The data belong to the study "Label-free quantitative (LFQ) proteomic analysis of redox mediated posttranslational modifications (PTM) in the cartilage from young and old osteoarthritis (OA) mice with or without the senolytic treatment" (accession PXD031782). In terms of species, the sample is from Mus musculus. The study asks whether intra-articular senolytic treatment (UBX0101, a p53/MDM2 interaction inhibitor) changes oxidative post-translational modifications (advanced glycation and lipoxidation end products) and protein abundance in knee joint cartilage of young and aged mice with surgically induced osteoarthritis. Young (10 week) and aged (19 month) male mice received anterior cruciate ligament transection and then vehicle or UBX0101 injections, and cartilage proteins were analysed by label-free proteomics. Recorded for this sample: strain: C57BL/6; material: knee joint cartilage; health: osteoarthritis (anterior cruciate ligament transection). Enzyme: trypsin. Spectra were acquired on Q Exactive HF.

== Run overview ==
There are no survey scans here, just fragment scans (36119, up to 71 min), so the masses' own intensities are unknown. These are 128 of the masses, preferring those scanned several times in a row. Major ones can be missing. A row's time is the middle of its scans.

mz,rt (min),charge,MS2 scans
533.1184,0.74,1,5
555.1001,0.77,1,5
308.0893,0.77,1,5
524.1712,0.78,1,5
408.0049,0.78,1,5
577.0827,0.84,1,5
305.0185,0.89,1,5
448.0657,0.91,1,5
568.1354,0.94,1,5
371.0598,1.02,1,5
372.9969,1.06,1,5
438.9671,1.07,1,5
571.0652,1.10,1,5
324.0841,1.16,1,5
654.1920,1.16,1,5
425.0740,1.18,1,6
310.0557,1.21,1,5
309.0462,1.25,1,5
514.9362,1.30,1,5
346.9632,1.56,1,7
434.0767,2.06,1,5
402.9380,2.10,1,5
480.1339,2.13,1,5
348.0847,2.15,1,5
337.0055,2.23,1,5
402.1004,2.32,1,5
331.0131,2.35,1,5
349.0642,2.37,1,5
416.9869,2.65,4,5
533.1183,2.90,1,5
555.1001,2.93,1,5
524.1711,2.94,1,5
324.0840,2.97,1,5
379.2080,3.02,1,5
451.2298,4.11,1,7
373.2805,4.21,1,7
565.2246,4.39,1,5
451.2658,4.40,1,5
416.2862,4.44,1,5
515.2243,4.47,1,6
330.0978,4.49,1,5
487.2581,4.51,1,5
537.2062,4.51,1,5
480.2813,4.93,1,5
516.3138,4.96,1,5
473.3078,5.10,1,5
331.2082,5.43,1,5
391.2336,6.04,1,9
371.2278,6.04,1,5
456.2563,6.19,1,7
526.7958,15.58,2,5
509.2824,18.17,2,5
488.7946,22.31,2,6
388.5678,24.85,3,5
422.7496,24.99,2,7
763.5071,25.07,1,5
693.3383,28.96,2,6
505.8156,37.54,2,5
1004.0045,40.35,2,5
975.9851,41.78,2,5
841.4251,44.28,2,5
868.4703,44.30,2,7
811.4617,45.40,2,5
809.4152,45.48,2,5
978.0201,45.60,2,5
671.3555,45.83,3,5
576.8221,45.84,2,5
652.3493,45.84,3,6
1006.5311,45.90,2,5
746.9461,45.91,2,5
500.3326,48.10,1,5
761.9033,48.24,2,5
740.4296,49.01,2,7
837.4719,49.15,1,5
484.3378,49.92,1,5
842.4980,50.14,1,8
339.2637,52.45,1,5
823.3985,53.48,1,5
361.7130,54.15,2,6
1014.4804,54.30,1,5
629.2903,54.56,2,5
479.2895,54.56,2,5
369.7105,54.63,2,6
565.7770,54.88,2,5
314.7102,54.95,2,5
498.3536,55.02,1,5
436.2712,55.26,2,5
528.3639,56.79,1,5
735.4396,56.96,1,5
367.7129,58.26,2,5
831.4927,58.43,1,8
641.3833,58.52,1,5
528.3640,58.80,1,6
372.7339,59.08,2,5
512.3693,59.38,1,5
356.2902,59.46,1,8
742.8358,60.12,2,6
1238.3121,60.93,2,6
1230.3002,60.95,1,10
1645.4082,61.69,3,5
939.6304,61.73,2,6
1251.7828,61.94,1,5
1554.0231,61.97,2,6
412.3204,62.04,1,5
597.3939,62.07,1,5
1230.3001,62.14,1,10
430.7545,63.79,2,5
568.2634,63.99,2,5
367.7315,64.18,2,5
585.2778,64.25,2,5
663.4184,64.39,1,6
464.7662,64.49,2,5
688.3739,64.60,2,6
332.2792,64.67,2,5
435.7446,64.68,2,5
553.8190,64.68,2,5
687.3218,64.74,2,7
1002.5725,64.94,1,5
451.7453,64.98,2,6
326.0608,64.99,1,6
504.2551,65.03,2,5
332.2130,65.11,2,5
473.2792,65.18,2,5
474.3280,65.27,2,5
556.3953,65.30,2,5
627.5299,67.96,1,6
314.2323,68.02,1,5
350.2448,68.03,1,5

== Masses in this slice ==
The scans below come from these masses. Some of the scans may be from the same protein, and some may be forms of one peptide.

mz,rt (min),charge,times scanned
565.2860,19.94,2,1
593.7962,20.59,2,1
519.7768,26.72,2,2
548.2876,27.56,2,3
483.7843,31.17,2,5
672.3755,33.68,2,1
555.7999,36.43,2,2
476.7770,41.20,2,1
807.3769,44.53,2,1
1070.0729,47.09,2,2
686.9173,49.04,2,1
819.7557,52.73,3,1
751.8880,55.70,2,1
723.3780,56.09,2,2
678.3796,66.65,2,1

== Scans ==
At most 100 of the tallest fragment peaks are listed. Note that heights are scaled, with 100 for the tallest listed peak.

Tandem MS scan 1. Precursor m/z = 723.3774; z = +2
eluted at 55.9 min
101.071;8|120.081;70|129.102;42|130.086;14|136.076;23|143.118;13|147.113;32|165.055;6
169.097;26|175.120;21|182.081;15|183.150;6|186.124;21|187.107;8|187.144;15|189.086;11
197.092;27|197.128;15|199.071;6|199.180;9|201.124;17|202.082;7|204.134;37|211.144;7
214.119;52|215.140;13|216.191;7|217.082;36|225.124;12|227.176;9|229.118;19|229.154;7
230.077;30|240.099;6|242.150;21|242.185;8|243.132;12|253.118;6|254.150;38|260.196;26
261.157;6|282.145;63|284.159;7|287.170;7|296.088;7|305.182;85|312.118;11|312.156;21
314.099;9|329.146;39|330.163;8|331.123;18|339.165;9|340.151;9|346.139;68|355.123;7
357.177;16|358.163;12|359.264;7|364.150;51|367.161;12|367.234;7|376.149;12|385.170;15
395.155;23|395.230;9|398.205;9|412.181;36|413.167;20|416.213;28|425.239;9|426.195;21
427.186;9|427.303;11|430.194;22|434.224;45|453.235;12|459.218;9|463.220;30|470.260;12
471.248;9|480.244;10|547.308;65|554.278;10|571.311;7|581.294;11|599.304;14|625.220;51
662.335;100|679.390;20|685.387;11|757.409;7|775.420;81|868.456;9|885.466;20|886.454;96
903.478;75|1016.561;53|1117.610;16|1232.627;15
Interpretation: VNDTIQIDLETGK (0.99)
Fragment assignments:
- 147.11: y1
- 204.13: y2
- 305.18: y3
- 434.22: y4
- 547.31: y5
- 662.34: y6
- 775.42: y7
- 903.48: y8
- 1016.56: y9
- 1117.61: y10
- 1232.63: y11
- 214.12: b2
- 329.15: b3
- 430.19: b4
- 129.10: y1-H2O
- 130.09: y1-NH3
- 187.11: y2-NH3
- 287.17: y3-H2O
- 416.21: y4-H2O
- 757.41: y7-H2O
- 885.47: y8-H2O
- 886.45: y8-NH3
- 197.09: b2-NH3
- 312.12: b3-NH3
- 412.18: b4-H2O
- 413.17: b4-NH3
- 186.12: a2
- 187.14: internal TI-CO
- 189.09: internal DT-CO
- 197.13: internal TI-H2O
- 199.07: internal DT-H2O
- 201.12: internal ID-CO
- 202.08: internal ND-CO
- 215.14: internal TI
- 217.08: internal DT
- 225.12: internal LE-H2O
- 229.12: internal ID
- 230.08: internal ND
- 242.15: internal IQ
- 243.13: internal LE
- 331.12: internal NDT
- 340.15: internal DLE-H2O
- 357.18: internal QID
- 358.16: internal DLE
- 470.26: internal IQID
- 471.25: internal IDLE
- 101.07: Q immonium

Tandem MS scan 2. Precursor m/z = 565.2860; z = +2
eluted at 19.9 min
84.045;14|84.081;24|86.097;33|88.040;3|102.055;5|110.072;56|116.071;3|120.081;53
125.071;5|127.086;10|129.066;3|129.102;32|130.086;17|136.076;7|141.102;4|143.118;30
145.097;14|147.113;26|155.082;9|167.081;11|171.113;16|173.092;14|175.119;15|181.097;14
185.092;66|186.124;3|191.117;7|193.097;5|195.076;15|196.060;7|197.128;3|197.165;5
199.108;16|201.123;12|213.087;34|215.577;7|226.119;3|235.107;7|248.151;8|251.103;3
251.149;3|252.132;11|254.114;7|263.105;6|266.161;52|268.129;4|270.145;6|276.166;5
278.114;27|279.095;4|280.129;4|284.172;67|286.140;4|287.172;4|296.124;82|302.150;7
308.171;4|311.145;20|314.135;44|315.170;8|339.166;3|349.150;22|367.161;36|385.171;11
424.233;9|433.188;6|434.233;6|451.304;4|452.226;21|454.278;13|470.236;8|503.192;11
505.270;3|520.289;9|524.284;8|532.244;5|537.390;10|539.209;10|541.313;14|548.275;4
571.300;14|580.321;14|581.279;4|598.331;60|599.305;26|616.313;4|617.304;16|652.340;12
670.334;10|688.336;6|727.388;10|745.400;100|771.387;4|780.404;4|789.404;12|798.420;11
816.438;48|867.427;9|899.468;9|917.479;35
Interpretation: DPTAFGSGIHK (0.99)
Fragment assignments:
- 147.11: y1
- 284.17: y2
- 454.28: y4
- 541.31: y5
- 598.33: y6
- 745.40: y7
- 816.44: y8
- 917.48: y9
- 213.09: b2
- 314.14: b3
- 385.17: b4
- 532.24: b5
- 129.10: y1-H2O
- 130.09: y1-NH3
- 266.16: y2-H2O
- 524.28: y5-NH3
- 580.32: y6-H2O
- 727.39: y7-H2O
- 798.42: y8-H2O
- 899.47: y9-H2O
- 195.08: b2-H2O
- 296.12: b3-H2O
- 367.16: b4-H2O
- 88.04: a1
- 185.09: a2
- 286.14: a3
- 143.12: internal GI-CO
- 145.10: internal TA-CO
- 155.08: internal TA-H2O
- 171.11: internal GI
- 173.09: internal TA
- 181.10: internal PT-H2O
- 199.11: internal PT
- 251.15: internal IH
- 252.13: internal PTA-H2O
- 270.15: internal PTA
- 308.17: internal GIH
- 349.15: internal FGSG
- 84.08: K-NH3 immonium
- 86.10: L/I immonium
- 110.07: H immonium
- 120.08: F immonium

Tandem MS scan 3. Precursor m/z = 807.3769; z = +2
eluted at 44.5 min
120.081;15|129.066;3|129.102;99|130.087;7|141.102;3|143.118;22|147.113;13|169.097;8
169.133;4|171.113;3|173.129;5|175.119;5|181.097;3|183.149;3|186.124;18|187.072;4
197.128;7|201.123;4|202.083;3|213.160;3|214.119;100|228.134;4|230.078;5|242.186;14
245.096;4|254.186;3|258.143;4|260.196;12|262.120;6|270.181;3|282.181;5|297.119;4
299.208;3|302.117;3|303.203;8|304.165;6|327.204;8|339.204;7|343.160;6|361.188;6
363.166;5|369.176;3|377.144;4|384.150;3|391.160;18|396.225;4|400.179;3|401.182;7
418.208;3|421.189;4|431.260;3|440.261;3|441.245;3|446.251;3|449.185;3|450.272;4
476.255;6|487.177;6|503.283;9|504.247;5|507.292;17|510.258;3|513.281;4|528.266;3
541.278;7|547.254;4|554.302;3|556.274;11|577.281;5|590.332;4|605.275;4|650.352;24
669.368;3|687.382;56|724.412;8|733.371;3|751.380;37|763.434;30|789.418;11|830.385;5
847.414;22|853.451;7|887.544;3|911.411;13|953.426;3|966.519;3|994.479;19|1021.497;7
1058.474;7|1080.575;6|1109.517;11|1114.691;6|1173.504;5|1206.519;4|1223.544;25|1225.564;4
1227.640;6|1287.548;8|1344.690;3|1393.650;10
Interpretation: (+57.02)-VGINDFC(+57.02)PM(+15.99)GFGVK (0.50); (+57.02)-VGINDFC(+57.02)P(+15.99)MGFGVK (0.20)
Fragment assignments (top candidate):
- 147.11: y1
- 303.20: y3
- 450.27: y4
- 507.29: y5
- 751.38: y7
- 911.41: y8
- 1058.47: y9
- 1173.50: y10
- 1287.55: y11
- 214.12: b2
- 327.20: b3
- 441.25: b4
- 556.27: b5
- 130.09: y1-NH3
- 590.33: y6-CH4SO
- 687.38: y7-CH4SO
- 847.41: y8-CH4SO
- 994.48: y9-CH4SO
- 1223.54: y11-CH4SO
- 1393.65: y13-CH4SO
- 129.10: a1
- 186.12: a2
- 299.21: a3
- 262.12: internal GFG
- 302.12: internal PM(+15.99)G
- 304.17: internal FGV
- 343.16: internal IND
- 361.19: internal GFGV
- 377.14: internal NDF
- 449.19: internal PM(+15.99)GF
- 605.28: internal PM(+15.99)GFGV
- 120.08: F immonium

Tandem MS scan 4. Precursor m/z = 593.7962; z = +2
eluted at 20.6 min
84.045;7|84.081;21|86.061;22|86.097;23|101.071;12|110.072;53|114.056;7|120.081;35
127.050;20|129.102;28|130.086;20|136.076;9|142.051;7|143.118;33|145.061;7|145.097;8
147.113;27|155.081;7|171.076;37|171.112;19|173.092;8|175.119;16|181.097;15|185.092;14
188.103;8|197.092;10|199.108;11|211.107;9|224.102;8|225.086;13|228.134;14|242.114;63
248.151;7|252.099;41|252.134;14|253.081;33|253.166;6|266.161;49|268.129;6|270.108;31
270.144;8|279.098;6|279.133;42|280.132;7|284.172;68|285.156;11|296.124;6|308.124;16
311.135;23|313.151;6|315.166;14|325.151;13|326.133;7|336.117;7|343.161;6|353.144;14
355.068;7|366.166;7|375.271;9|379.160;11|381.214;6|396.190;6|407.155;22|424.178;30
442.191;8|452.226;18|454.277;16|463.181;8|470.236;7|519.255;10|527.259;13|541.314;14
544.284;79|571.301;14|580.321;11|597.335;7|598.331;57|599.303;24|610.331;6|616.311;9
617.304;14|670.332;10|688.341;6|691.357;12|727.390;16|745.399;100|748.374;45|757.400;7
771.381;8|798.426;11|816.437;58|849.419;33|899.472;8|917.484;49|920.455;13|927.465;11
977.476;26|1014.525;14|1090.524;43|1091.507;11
Compared with scan 2, the neutral mass is about 57.02 Da heavier. The peaks in common include that scan's y1, y2, y4, y5, y6, y7, y8 and y9. Shifted by that mass: scan 2's b2 to 270.11, b4 to 442.19.
Interpretation: (+57.02)-DPTAFGSGIHK (0.65); D(+57.02)PTAFGSGIHK (0.05)
Fragment assignments (top candidate):
- 147.11: y1
- 284.17: y2
- 454.28: y4
- 541.31: y5
- 598.33: y6
- 745.40: y7
- 816.44: y8
- 917.48: y9
- 270.11: b2
- 442.19: b4
- 129.10: y1-H2O
- 130.09: y1-NH3
- 266.16: y2-H2O
- 580.32: y6-H2O
- 727.39: y7-H2O
- 798.43: y8-H2O
- 899.47: y9-H2O
- 252.10: b2-H2O
- 353.14: b3-H2O
- 424.18: b4-H2O
- 145.06: a1
- 242.11: a2
- 343.16: a3
- 143.12: internal GI-CO
- 145.10: internal TA-CO
- 155.08: internal TA-H2O
- 171.11: internal GI
- 173.09: internal TA
- 181.10: internal PT-H2O
- 199.11: internal PT
- 252.13: internal PTA-H2O
- 270.14: internal PTA
- 315.17: internal GSGI
- 84.08: K-NH3 immonium
- 86.10: L/I immonium
- 110.07: H immonium
- 120.08: F immonium

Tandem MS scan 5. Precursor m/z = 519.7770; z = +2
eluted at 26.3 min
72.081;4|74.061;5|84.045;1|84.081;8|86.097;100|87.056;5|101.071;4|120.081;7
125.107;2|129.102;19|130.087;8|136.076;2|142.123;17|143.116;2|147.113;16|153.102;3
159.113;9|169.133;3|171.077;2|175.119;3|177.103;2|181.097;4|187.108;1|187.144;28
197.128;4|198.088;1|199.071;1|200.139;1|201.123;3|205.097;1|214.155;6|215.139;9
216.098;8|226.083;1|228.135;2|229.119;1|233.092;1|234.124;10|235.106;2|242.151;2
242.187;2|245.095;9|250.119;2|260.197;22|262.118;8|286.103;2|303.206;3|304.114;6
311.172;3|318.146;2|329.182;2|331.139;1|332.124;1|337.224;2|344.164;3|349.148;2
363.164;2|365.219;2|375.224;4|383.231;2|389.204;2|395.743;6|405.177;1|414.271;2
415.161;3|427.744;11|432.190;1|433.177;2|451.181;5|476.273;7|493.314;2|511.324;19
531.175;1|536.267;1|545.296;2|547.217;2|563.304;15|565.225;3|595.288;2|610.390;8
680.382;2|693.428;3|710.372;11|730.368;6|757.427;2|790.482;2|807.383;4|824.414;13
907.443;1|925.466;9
Interpretation: ITNFSTDIK (0.99)
Fragment assignments:
- 147.11: y1
- 260.20: y2
- 375.22: y3
- 476.27: y4
- 563.30: y5
- 710.37: y6
- 824.41: y7
- 925.47: y8
- 215.14: b2
- 329.18: b3
- 129.10: y1-H2O
- 130.09: y1-NH3
- 242.19: y2-H2O
- 545.30: y5-H2O
- 807.38: y7-NH3
- 197.13: b2-H2O
- 311.17: b3-H2O
- 187.14: a2
- 198.09: internal TN-H2O
- 201.12: internal DI-CO
- 216.10: internal TN
- 229.12: internal DI
- 234.12: internal NF-CO
- 235.11: internal FS
- 262.12: internal NF
- 286.10: internal STD-H2O
- 304.11: internal STD
- 331.14: internal NFS-H2O
- 349.15: internal NFS
- 363.16: internal TNF
- 451.18: internal FSTD
- 74.06: T immonium
- 84.08: K-NH3 immonium
- 86.10: L/I immonium
- 87.06: N immonium
- 120.08: F immonium

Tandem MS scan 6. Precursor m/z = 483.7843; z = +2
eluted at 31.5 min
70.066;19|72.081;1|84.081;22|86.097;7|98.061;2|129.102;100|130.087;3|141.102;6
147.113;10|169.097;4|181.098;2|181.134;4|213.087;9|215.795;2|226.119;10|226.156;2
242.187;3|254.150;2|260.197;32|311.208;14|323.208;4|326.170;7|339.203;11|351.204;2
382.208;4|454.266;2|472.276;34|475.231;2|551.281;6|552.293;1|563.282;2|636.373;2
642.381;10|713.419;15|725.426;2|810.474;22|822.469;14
Interpretation: (+57.02)-VPAGLPDLK (0.90)
Fragment assignments:
- 147.11: y1
- 260.20: y2
- 472.28: y4
- 642.38: y6
- 713.42: y7
- 810.47: y8
- 254.15: b2
- 382.21: b4
- 130.09: y1-NH3
- 242.19: y2-H2O
- 454.27: y4-H2O
- 129.10: a1
- 226.16: a2
- 141.10: internal PA-CO
- 169.10: internal PA
- 213.09: internal PD
- 226.12: internal PAG
- 326.17: internal LPD
- 339.20: internal PAGL
- 551.28: internal PAGLPD
- 70.07: P immonium
- 72.08: V immonium
- 84.08: K-NH3 immonium
- 86.10: L/I immonium

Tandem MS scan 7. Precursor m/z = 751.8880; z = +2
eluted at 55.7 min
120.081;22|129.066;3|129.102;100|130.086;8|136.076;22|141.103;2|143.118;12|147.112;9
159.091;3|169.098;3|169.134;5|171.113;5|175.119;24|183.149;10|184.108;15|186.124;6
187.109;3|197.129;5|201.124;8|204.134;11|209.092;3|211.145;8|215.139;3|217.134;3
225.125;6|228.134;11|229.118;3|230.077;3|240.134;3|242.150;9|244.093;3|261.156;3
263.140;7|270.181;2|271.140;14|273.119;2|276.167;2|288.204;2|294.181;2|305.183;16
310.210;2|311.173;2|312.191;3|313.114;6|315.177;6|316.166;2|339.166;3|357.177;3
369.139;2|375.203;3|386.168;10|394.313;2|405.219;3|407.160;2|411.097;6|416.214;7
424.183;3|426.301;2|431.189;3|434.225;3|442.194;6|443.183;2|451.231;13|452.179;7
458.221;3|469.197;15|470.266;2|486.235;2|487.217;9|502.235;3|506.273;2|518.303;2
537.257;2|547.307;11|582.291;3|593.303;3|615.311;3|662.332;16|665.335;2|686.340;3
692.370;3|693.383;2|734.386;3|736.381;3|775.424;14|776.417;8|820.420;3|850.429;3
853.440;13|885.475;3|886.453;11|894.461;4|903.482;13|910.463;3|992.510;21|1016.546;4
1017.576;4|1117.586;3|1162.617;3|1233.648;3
Compared with scan 1, this peptide measures about 57.02 Da heavier. Recurring here: that scan's y2, y3, y4, y5, y6, y7, y8 and y9. Shifted by that mass: scan 1's b2 to 271.14, b3 to 386.17, b4 to 487.22.
Interpretation: (+57.02)-VNDTIQIDLETGK (0.75)
Fragment assignments:
- 147.11: y1
- 204.13: y2
- 305.18: y3
- 434.23: y4
- 547.31: y5
- 662.33: y6
- 775.42: y7
- 903.48: y8
- 1016.55: y9
- 271.14: b2
- 386.17: b3
- 487.22: b4
- 130.09: y1-NH3
- 186.12: y2-H2O
- 187.11: y2-NH3
- 416.21: y4-H2O
- 885.48: y8-H2O
- 886.45: y8-NH3
- 665.34: y12-NH3^2
- 369.14: b3-NH3
- 469.20: b4-H2O
- 582.29: b5-H2O
- 129.10: a1
- 197.13: internal TI-H2O
- 201.12: internal ID-CO
- 215.14: internal TI
- 229.12: internal ID
- 230.08: internal ND
- 242.15: internal IQ
- 357.18: internal QID

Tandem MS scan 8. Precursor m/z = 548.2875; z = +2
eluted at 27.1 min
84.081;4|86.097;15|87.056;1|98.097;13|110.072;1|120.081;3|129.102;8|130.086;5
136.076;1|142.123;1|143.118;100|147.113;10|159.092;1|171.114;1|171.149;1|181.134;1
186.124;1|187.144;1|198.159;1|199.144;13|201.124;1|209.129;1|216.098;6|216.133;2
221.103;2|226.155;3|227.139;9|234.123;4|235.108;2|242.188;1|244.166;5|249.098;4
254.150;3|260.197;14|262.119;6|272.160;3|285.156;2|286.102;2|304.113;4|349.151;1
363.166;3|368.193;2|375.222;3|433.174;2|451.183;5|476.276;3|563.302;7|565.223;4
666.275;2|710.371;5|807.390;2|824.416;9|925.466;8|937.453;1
Against scan 5, this peptide measures about 57.02 Da heavier. Shared peaks include that scan's y1, y2, y3, y4, y5, y6, y7 and y8. Moved by the same mass: that scan's b2 to 272.16.
Interpretation: (+57.02)-ITNFSTDIK (0.90)
Fragment assignments:
- 147.11: y1
- 260.20: y2
- 375.22: y3
- 476.28: y4
- 563.30: y5
- 710.37: y6
- 824.42: y7
- 925.47: y8
- 171.11: b1
- 272.16: b2
- 129.10: y1-H2O
- 130.09: y1-NH3
- 242.19: y2-H2O
- 807.39: y7-NH3
- 254.15: b2-H2O
- 368.19: b3-H2O
- 143.12: a1
- 244.17: a2
- 216.10: internal TN
- 234.12: internal NF-CO
- 235.11: internal FS
- 262.12: internal NF
- 286.10: internal STD-H2O
- 304.11: internal STD
- 349.15: internal NFS
- 363.17: internal TNF
- 451.18: internal FSTD
- 84.08: K-NH3 immonium
- 86.10: L/I immonium
- 87.06: N immonium
- 120.08: F immonium

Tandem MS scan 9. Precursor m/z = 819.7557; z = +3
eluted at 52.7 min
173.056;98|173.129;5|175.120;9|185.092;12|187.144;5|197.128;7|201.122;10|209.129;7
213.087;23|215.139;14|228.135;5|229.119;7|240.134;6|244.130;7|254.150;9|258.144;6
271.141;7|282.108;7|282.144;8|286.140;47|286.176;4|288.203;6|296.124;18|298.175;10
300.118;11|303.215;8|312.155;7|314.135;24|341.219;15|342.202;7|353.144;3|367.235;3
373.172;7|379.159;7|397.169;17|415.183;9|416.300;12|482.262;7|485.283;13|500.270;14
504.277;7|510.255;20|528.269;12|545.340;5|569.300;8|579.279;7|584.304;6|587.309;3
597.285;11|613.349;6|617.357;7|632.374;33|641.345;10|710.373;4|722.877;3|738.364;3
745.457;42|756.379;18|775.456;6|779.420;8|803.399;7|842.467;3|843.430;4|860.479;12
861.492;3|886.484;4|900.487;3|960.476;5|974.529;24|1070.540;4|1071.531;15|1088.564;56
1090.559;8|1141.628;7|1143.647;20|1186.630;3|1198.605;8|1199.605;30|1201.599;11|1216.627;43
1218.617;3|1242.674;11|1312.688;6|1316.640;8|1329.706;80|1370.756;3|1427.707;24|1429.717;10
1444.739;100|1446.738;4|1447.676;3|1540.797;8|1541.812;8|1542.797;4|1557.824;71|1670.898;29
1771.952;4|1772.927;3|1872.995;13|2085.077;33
Interpretation: (+43.01)-EISPDTTLLDLQNNDISELRK (0.90)
Fragment assignments:
- 303.22: y2
- 416.30: y3
- 545.34: y4
- 632.37: y5
- 745.46: y6
- 860.48: y7
- 974.53: y8
- 1088.56: y9
- 1216.63: y10
- 1329.71: y11
- 1444.74: y12
- 722.88: y12^2
- 1557.82: y13
- 779.42: y13^2
- 1670.90: y14
- 1771.95: y15
- 886.48: y15^2
- 1873.00: y16
- 2085.08: y18
- 173.06: b1
- 286.14: b2
- 373.17: b3
- 842.47: y7-H2O
- 1071.53: y9-NH3
- 1198.61: y10-H2O
- 1199.61: y10-NH3
- 1312.69: y11-NH3
- 1427.71: y12-NH3
- 1540.80: y13-NH3
- 258.14: a2
- 173.13: internal IS-CO
- 185.09: internal SP
- 187.14: internal TL-CO
- 197.13: internal TL-H2O
- 201.12: internal IS
- 213.09: internal PD
- 215.14: internal TL
- 229.12: internal LD
- 282.11: internal SPD-H2O
- 296.12: internal PDT-H2O
- 298.18: internal ISP
- 300.12: internal SPD
- 314.14: internal PDT
- 342.20: internal LLD
- 415.18: internal PDTT
- 528.27: internal PDTTL
- 1541.81: y13-NH3 M+1

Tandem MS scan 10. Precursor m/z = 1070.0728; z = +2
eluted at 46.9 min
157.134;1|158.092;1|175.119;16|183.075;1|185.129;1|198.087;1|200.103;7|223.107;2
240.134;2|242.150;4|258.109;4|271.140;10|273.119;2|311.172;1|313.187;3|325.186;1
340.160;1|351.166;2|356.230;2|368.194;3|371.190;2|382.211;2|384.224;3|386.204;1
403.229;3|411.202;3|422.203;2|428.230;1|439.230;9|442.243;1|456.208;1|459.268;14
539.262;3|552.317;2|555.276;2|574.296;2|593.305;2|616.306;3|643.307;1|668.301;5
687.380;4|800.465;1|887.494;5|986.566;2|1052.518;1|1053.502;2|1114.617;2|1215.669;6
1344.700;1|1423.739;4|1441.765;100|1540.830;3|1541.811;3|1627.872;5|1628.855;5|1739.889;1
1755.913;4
Interpretation: AQALQSVPETQVSILDNGLR (0.99)
Fragment assignments:
- 175.12: y1
- 459.27: y4
- 574.30: y5
- 687.38: y6
- 800.47: y7
- 887.49: y8
- 986.57: y9
- 1114.62: y10
- 1215.67: y11
- 1344.70: y12
- 1441.77: y13
- 1540.83: y14
- 1627.87: y15
- 1755.91: y16
- 200.10: b2
- 271.14: b3
- 384.22: b4
- 158.09: y1-NH3
- 442.24: y4-NH3
- 1423.74: y13-H2O
- 183.08: b2-NH3
- 356.23: a4
- 157.13: internal AL-CO
- 185.13: internal AL
- 242.15: internal LQ
- 313.19: internal QAL
- 456.21: internal PETQ
- 555.28: internal PETQV

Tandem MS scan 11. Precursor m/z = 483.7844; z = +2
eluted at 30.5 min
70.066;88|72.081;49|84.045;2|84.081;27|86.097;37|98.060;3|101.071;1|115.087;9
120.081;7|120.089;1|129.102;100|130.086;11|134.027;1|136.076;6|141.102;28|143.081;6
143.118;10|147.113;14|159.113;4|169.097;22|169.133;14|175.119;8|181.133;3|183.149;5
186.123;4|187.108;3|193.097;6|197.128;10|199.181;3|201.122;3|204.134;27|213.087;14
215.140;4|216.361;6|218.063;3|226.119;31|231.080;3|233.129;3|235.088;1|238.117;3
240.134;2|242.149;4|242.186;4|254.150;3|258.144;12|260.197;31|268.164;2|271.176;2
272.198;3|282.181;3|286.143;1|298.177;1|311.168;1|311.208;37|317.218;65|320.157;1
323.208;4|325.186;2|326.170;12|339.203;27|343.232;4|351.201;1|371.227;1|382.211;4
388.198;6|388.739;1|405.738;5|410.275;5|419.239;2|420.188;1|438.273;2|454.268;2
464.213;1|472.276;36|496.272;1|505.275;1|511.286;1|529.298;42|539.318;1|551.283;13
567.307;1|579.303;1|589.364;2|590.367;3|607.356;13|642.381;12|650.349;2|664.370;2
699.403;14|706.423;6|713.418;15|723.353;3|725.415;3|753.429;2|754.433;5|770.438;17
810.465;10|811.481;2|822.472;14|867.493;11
Interpretation: (+57.02)-VPAGLPDLK (0.40); VPAGLPD(+57.02)LK (0.30)
Fragment assignments (top candidate):
- 147.11: y1
- 260.20: y2
- 472.28: y4
- 642.38: y6
- 713.42: y7
- 810.47: y8
- 405.74: y8^2
- 254.15: b2
- 325.19: b3
- 382.21: b4
- 130.09: y1-NH3
- 242.19: y2-H2O
- 454.27: y4-H2O
- 129.10: a1
- 226.12: internal PAG
- 242.15: internal AGL
- 268.16: internal GLP
- 326.17: internal LPD
- 339.20: internal PAGL
- 551.28: internal PAGLPD
- 70.07: P immonium
- 72.08: V immonium
- 84.08: K-NH3 immonium
- 86.10: L/I immonium

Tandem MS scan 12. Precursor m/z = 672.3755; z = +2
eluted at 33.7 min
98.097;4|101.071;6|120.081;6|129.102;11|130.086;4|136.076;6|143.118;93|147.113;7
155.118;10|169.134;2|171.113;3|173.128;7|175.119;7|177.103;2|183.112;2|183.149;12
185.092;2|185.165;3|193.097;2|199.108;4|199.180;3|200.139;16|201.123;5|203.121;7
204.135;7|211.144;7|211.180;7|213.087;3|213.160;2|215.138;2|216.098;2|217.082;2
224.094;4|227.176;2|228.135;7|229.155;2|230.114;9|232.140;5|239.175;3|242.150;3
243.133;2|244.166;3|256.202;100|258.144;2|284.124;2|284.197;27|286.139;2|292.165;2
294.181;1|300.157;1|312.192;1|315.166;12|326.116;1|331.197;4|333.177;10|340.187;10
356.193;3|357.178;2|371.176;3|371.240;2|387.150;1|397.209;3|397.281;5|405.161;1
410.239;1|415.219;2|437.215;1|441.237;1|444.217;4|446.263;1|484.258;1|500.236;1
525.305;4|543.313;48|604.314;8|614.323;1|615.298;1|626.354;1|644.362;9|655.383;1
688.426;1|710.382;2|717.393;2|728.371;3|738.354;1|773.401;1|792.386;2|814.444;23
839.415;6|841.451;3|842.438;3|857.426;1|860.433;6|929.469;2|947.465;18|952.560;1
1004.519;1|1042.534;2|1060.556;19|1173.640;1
Interpretation: (+57.02)-LLLSSETPIEGK (0.90)
Fragment assignments:
- 147.11: y1
- 204.14: y2
- 333.18: y3
- 446.26: y4
- 543.31: y5
- 644.36: y6
- 773.40: y7
- 860.43: y8
- 947.47: y9
- 1060.56: y10
- 1173.64: y11
- 171.11: b1
- 284.20: b2
- 397.28: b3
- 129.10: y1-H2O
- 130.09: y1-NH3
- 315.17: y3-H2O
- 525.31: y5-H2O
- 626.35: y6-H2O
- 842.44: y8-H2O
- 929.47: y9-H2O
- 1042.53: y10-H2O
- 143.12: a1
- 256.20: a2
- 173.13: internal LS-CO
- 183.11: internal LS-H2O
- 183.15: internal PI-CO
- 199.11: internal TP
- 199.18: internal LL-CO
- 201.12: internal LS
- 211.14: internal PI
- 215.14: internal IE-CO
- 217.08: internal SE
- 227.18: internal LL
- 243.13: internal IE
- 294.18: internal TPI-H2O
- 300.16: internal IEG
- 312.19: internal TPI
- 340.19: internal PIE
- 397.21: internal PIEG
- 405.16: internal SSET
- 441.24: internal ETPI

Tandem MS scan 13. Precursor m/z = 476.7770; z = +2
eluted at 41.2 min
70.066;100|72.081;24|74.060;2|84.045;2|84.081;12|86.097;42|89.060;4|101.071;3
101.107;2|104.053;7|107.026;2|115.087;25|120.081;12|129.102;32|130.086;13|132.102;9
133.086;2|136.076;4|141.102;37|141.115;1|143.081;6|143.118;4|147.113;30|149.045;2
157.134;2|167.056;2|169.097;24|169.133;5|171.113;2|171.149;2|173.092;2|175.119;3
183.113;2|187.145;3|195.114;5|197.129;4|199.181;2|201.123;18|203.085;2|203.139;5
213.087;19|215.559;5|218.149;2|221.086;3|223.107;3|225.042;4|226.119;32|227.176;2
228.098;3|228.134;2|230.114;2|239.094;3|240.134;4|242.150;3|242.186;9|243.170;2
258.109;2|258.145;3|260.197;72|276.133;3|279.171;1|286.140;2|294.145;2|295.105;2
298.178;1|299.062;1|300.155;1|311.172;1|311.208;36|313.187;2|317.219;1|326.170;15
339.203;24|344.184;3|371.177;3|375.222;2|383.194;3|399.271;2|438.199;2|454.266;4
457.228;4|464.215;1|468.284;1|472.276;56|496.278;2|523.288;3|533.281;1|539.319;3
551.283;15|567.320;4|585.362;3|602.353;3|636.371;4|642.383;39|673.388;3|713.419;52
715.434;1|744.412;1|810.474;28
Compared with scan 6, the neutral mass is about 14.01 Da lighter. The peaks in common include that scan's y1, y2, y4, y6, y7 and y8. Shifted by that mass: that scan's b2 to 240.13.
Interpretation: (+43.01)-VPAGLPDLK (0.90)
Fragment assignments:
- 147.11: y1
- 260.20: y2
- 375.22: y3
- 472.28: y4
- 585.36: y5
- 642.38: y6
- 713.42: y7
- 810.47: y8
- 143.08: b1
- 240.13: b2
- 311.17: b3
- 129.10: y1-H2O
- 130.09: y1-NH3
- 242.19: y2-H2O
- 243.17: y2-NH3
- 454.27: y4-H2O
- 115.09: a1
- 141.10: internal PA-CO
- 143.12: internal GL-CO
- 169.10: internal PA
- 171.11: internal GL
- 213.09: internal PD
- 226.12: internal PAG
- 242.15: internal AGL
- 326.17: internal LPD
- 339.20: internal PAGL
- 383.19: internal GLPD
- 551.28: internal PAGLPD
- 70.07: P immonium
- 72.08: V immonium
- 84.08: K-NH3 immonium
- 86.10: L/I immonium
- 101.11: K immonium

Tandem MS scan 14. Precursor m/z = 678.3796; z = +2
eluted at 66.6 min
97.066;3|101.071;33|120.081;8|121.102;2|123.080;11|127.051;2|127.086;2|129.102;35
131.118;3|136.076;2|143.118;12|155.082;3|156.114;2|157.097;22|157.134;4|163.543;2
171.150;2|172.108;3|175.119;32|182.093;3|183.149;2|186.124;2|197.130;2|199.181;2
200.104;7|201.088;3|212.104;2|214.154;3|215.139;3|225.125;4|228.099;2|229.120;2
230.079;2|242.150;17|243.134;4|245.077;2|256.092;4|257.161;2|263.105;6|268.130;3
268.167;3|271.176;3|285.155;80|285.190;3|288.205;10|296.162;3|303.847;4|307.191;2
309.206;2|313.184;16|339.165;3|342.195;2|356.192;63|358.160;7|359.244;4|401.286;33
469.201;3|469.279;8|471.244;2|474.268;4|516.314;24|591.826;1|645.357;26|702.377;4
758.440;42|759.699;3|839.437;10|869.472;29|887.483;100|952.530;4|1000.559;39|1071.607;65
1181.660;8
Interpretation: (+43.01)-IQAIELEDLLR (0.90)
Fragment assignments:
- 175.12: y1
- 288.21: y2
- 401.29: y3
- 516.31: y4
- 645.36: y5
- 758.44: y6
- 887.48: y7
- 1000.56: y8
- 1071.61: y9
- 157.10: b1
- 285.16: b2
- 356.19: b3
- 469.28: b4
- 271.18: y2-NH3
- 869.47: y7-H2O
- 591.83: y10-NH3^2
- 268.13: b2-NH3
- 339.17: b3-NH3
- 129.10: a1
- 257.16: a2
- 172.11: internal QA-CO
- 200.10: internal QA
- 215.14: internal IE-CO
- 225.13: internal IE-H2O
- 229.12: internal DL
- 243.13: internal IE
- 245.08: internal ED
- 358.16: internal LED
- 471.24: internal LEDL
- 101.07: Q immonium

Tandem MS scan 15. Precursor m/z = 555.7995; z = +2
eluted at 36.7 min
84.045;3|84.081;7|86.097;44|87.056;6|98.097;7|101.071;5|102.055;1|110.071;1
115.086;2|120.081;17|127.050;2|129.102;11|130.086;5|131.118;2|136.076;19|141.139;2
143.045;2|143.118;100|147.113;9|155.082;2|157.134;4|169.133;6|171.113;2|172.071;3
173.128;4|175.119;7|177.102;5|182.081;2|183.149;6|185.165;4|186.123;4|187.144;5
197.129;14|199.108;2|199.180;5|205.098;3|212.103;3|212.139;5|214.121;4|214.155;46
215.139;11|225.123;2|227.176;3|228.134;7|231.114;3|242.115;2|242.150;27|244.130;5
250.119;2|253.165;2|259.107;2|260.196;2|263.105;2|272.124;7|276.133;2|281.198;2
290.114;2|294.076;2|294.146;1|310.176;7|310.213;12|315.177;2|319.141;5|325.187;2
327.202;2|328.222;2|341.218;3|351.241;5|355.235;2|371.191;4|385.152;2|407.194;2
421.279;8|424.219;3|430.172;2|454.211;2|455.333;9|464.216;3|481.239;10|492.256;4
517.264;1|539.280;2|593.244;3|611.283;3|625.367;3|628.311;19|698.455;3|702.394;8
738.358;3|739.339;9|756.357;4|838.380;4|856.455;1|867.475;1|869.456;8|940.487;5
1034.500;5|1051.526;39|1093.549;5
Interpretation: (+57.02)-LAIQFGNYK (0.90)
Fragment assignments:
- 147.11: y1
- 310.18: y2
- 424.22: y3
- 481.24: y4
- 628.31: y5
- 869.46: y7
- 940.49: y8
- 171.11: b1
- 242.15: b2
- 355.24: b3
- 129.10: y1-H2O
- 130.09: y1-NH3
- 407.19: y3-NH3
- 464.22: y4-NH3
- 611.28: y5-NH3
- 739.34: y6-NH3
- 143.12: a1
- 214.16: a2
- 172.07: internal GN
- 177.10: internal FG-CO
- 205.10: internal FG
- 276.13: internal QF
- 319.14: internal FGN
- 84.05: Q-NH3 immonium
- 84.08: K-NH3 immonium
- 86.10: L/I immonium
- 87.06: N immonium
- 101.07: Q immonium
- 120.08: F immonium
- 136.08: Y immonium

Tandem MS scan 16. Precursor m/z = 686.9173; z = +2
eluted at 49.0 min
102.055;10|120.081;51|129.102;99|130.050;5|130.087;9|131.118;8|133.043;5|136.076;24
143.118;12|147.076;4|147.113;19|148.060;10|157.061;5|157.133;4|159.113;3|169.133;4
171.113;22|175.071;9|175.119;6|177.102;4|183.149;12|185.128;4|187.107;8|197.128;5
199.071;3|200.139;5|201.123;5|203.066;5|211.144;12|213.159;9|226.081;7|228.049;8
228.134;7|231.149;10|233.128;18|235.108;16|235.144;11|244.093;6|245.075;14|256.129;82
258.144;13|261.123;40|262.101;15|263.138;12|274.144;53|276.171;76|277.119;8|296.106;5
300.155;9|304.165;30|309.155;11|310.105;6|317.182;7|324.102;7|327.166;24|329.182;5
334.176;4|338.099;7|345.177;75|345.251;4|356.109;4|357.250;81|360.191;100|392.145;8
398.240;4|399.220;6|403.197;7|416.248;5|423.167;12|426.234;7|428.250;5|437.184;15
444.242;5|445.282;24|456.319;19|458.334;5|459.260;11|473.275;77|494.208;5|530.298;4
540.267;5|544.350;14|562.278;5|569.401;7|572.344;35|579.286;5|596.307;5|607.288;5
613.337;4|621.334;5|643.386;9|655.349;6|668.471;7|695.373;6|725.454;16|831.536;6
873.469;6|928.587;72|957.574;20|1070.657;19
Interpretation: no reliable match

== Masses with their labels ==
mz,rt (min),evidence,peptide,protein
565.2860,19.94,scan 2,DPTAFGSGIHK,Hapln1
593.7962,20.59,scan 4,(+57.02)-DPTAFGSGIHK (uncertain),"Hapln1, if the peptide is right"
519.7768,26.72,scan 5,ITNFSTDIK,Lcp1
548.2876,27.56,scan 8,(+57.02)-ITNFSTDIK,Lcp1
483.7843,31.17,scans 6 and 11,(+57.02)-VPAGLPDLK,Bgn
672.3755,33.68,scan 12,(+57.02)-LLLSSETPIEGK,Apmap
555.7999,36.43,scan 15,(+57.02)-LAIQFGNYK,Bgn
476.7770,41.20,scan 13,(+43.01)-VPAGLPDLK,Bgn
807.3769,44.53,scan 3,(+57.02)-VGINDFC(+57.02)PM(+15.99)GFGVK (uncertain),"Bgn, if the peptide is right"
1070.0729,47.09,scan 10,AQALQSVPETQVSILDNGLR,Uqcrc1
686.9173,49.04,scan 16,unknown,-
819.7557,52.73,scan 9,(+43.01)-EISPDTTLLDLQNNDISELRK,Bgn
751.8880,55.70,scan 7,(+57.02)-VNDTIQIDLETGK (uncertain),"Rps4x, if the peptide is right"
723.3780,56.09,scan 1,VNDTIQIDLETGK,Rps4x
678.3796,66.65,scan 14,(+43.01)-IQAIELEDLLR,Bgn

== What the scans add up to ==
- Scans 6, 9, 13, 14 and 15: 4 peptides of Biglycan (Bgn, P28653). These scans cover residues 88-108, 242-252, 293-301 and 360-368 of its 369 residues. Scans 3 and 11 may belong here too.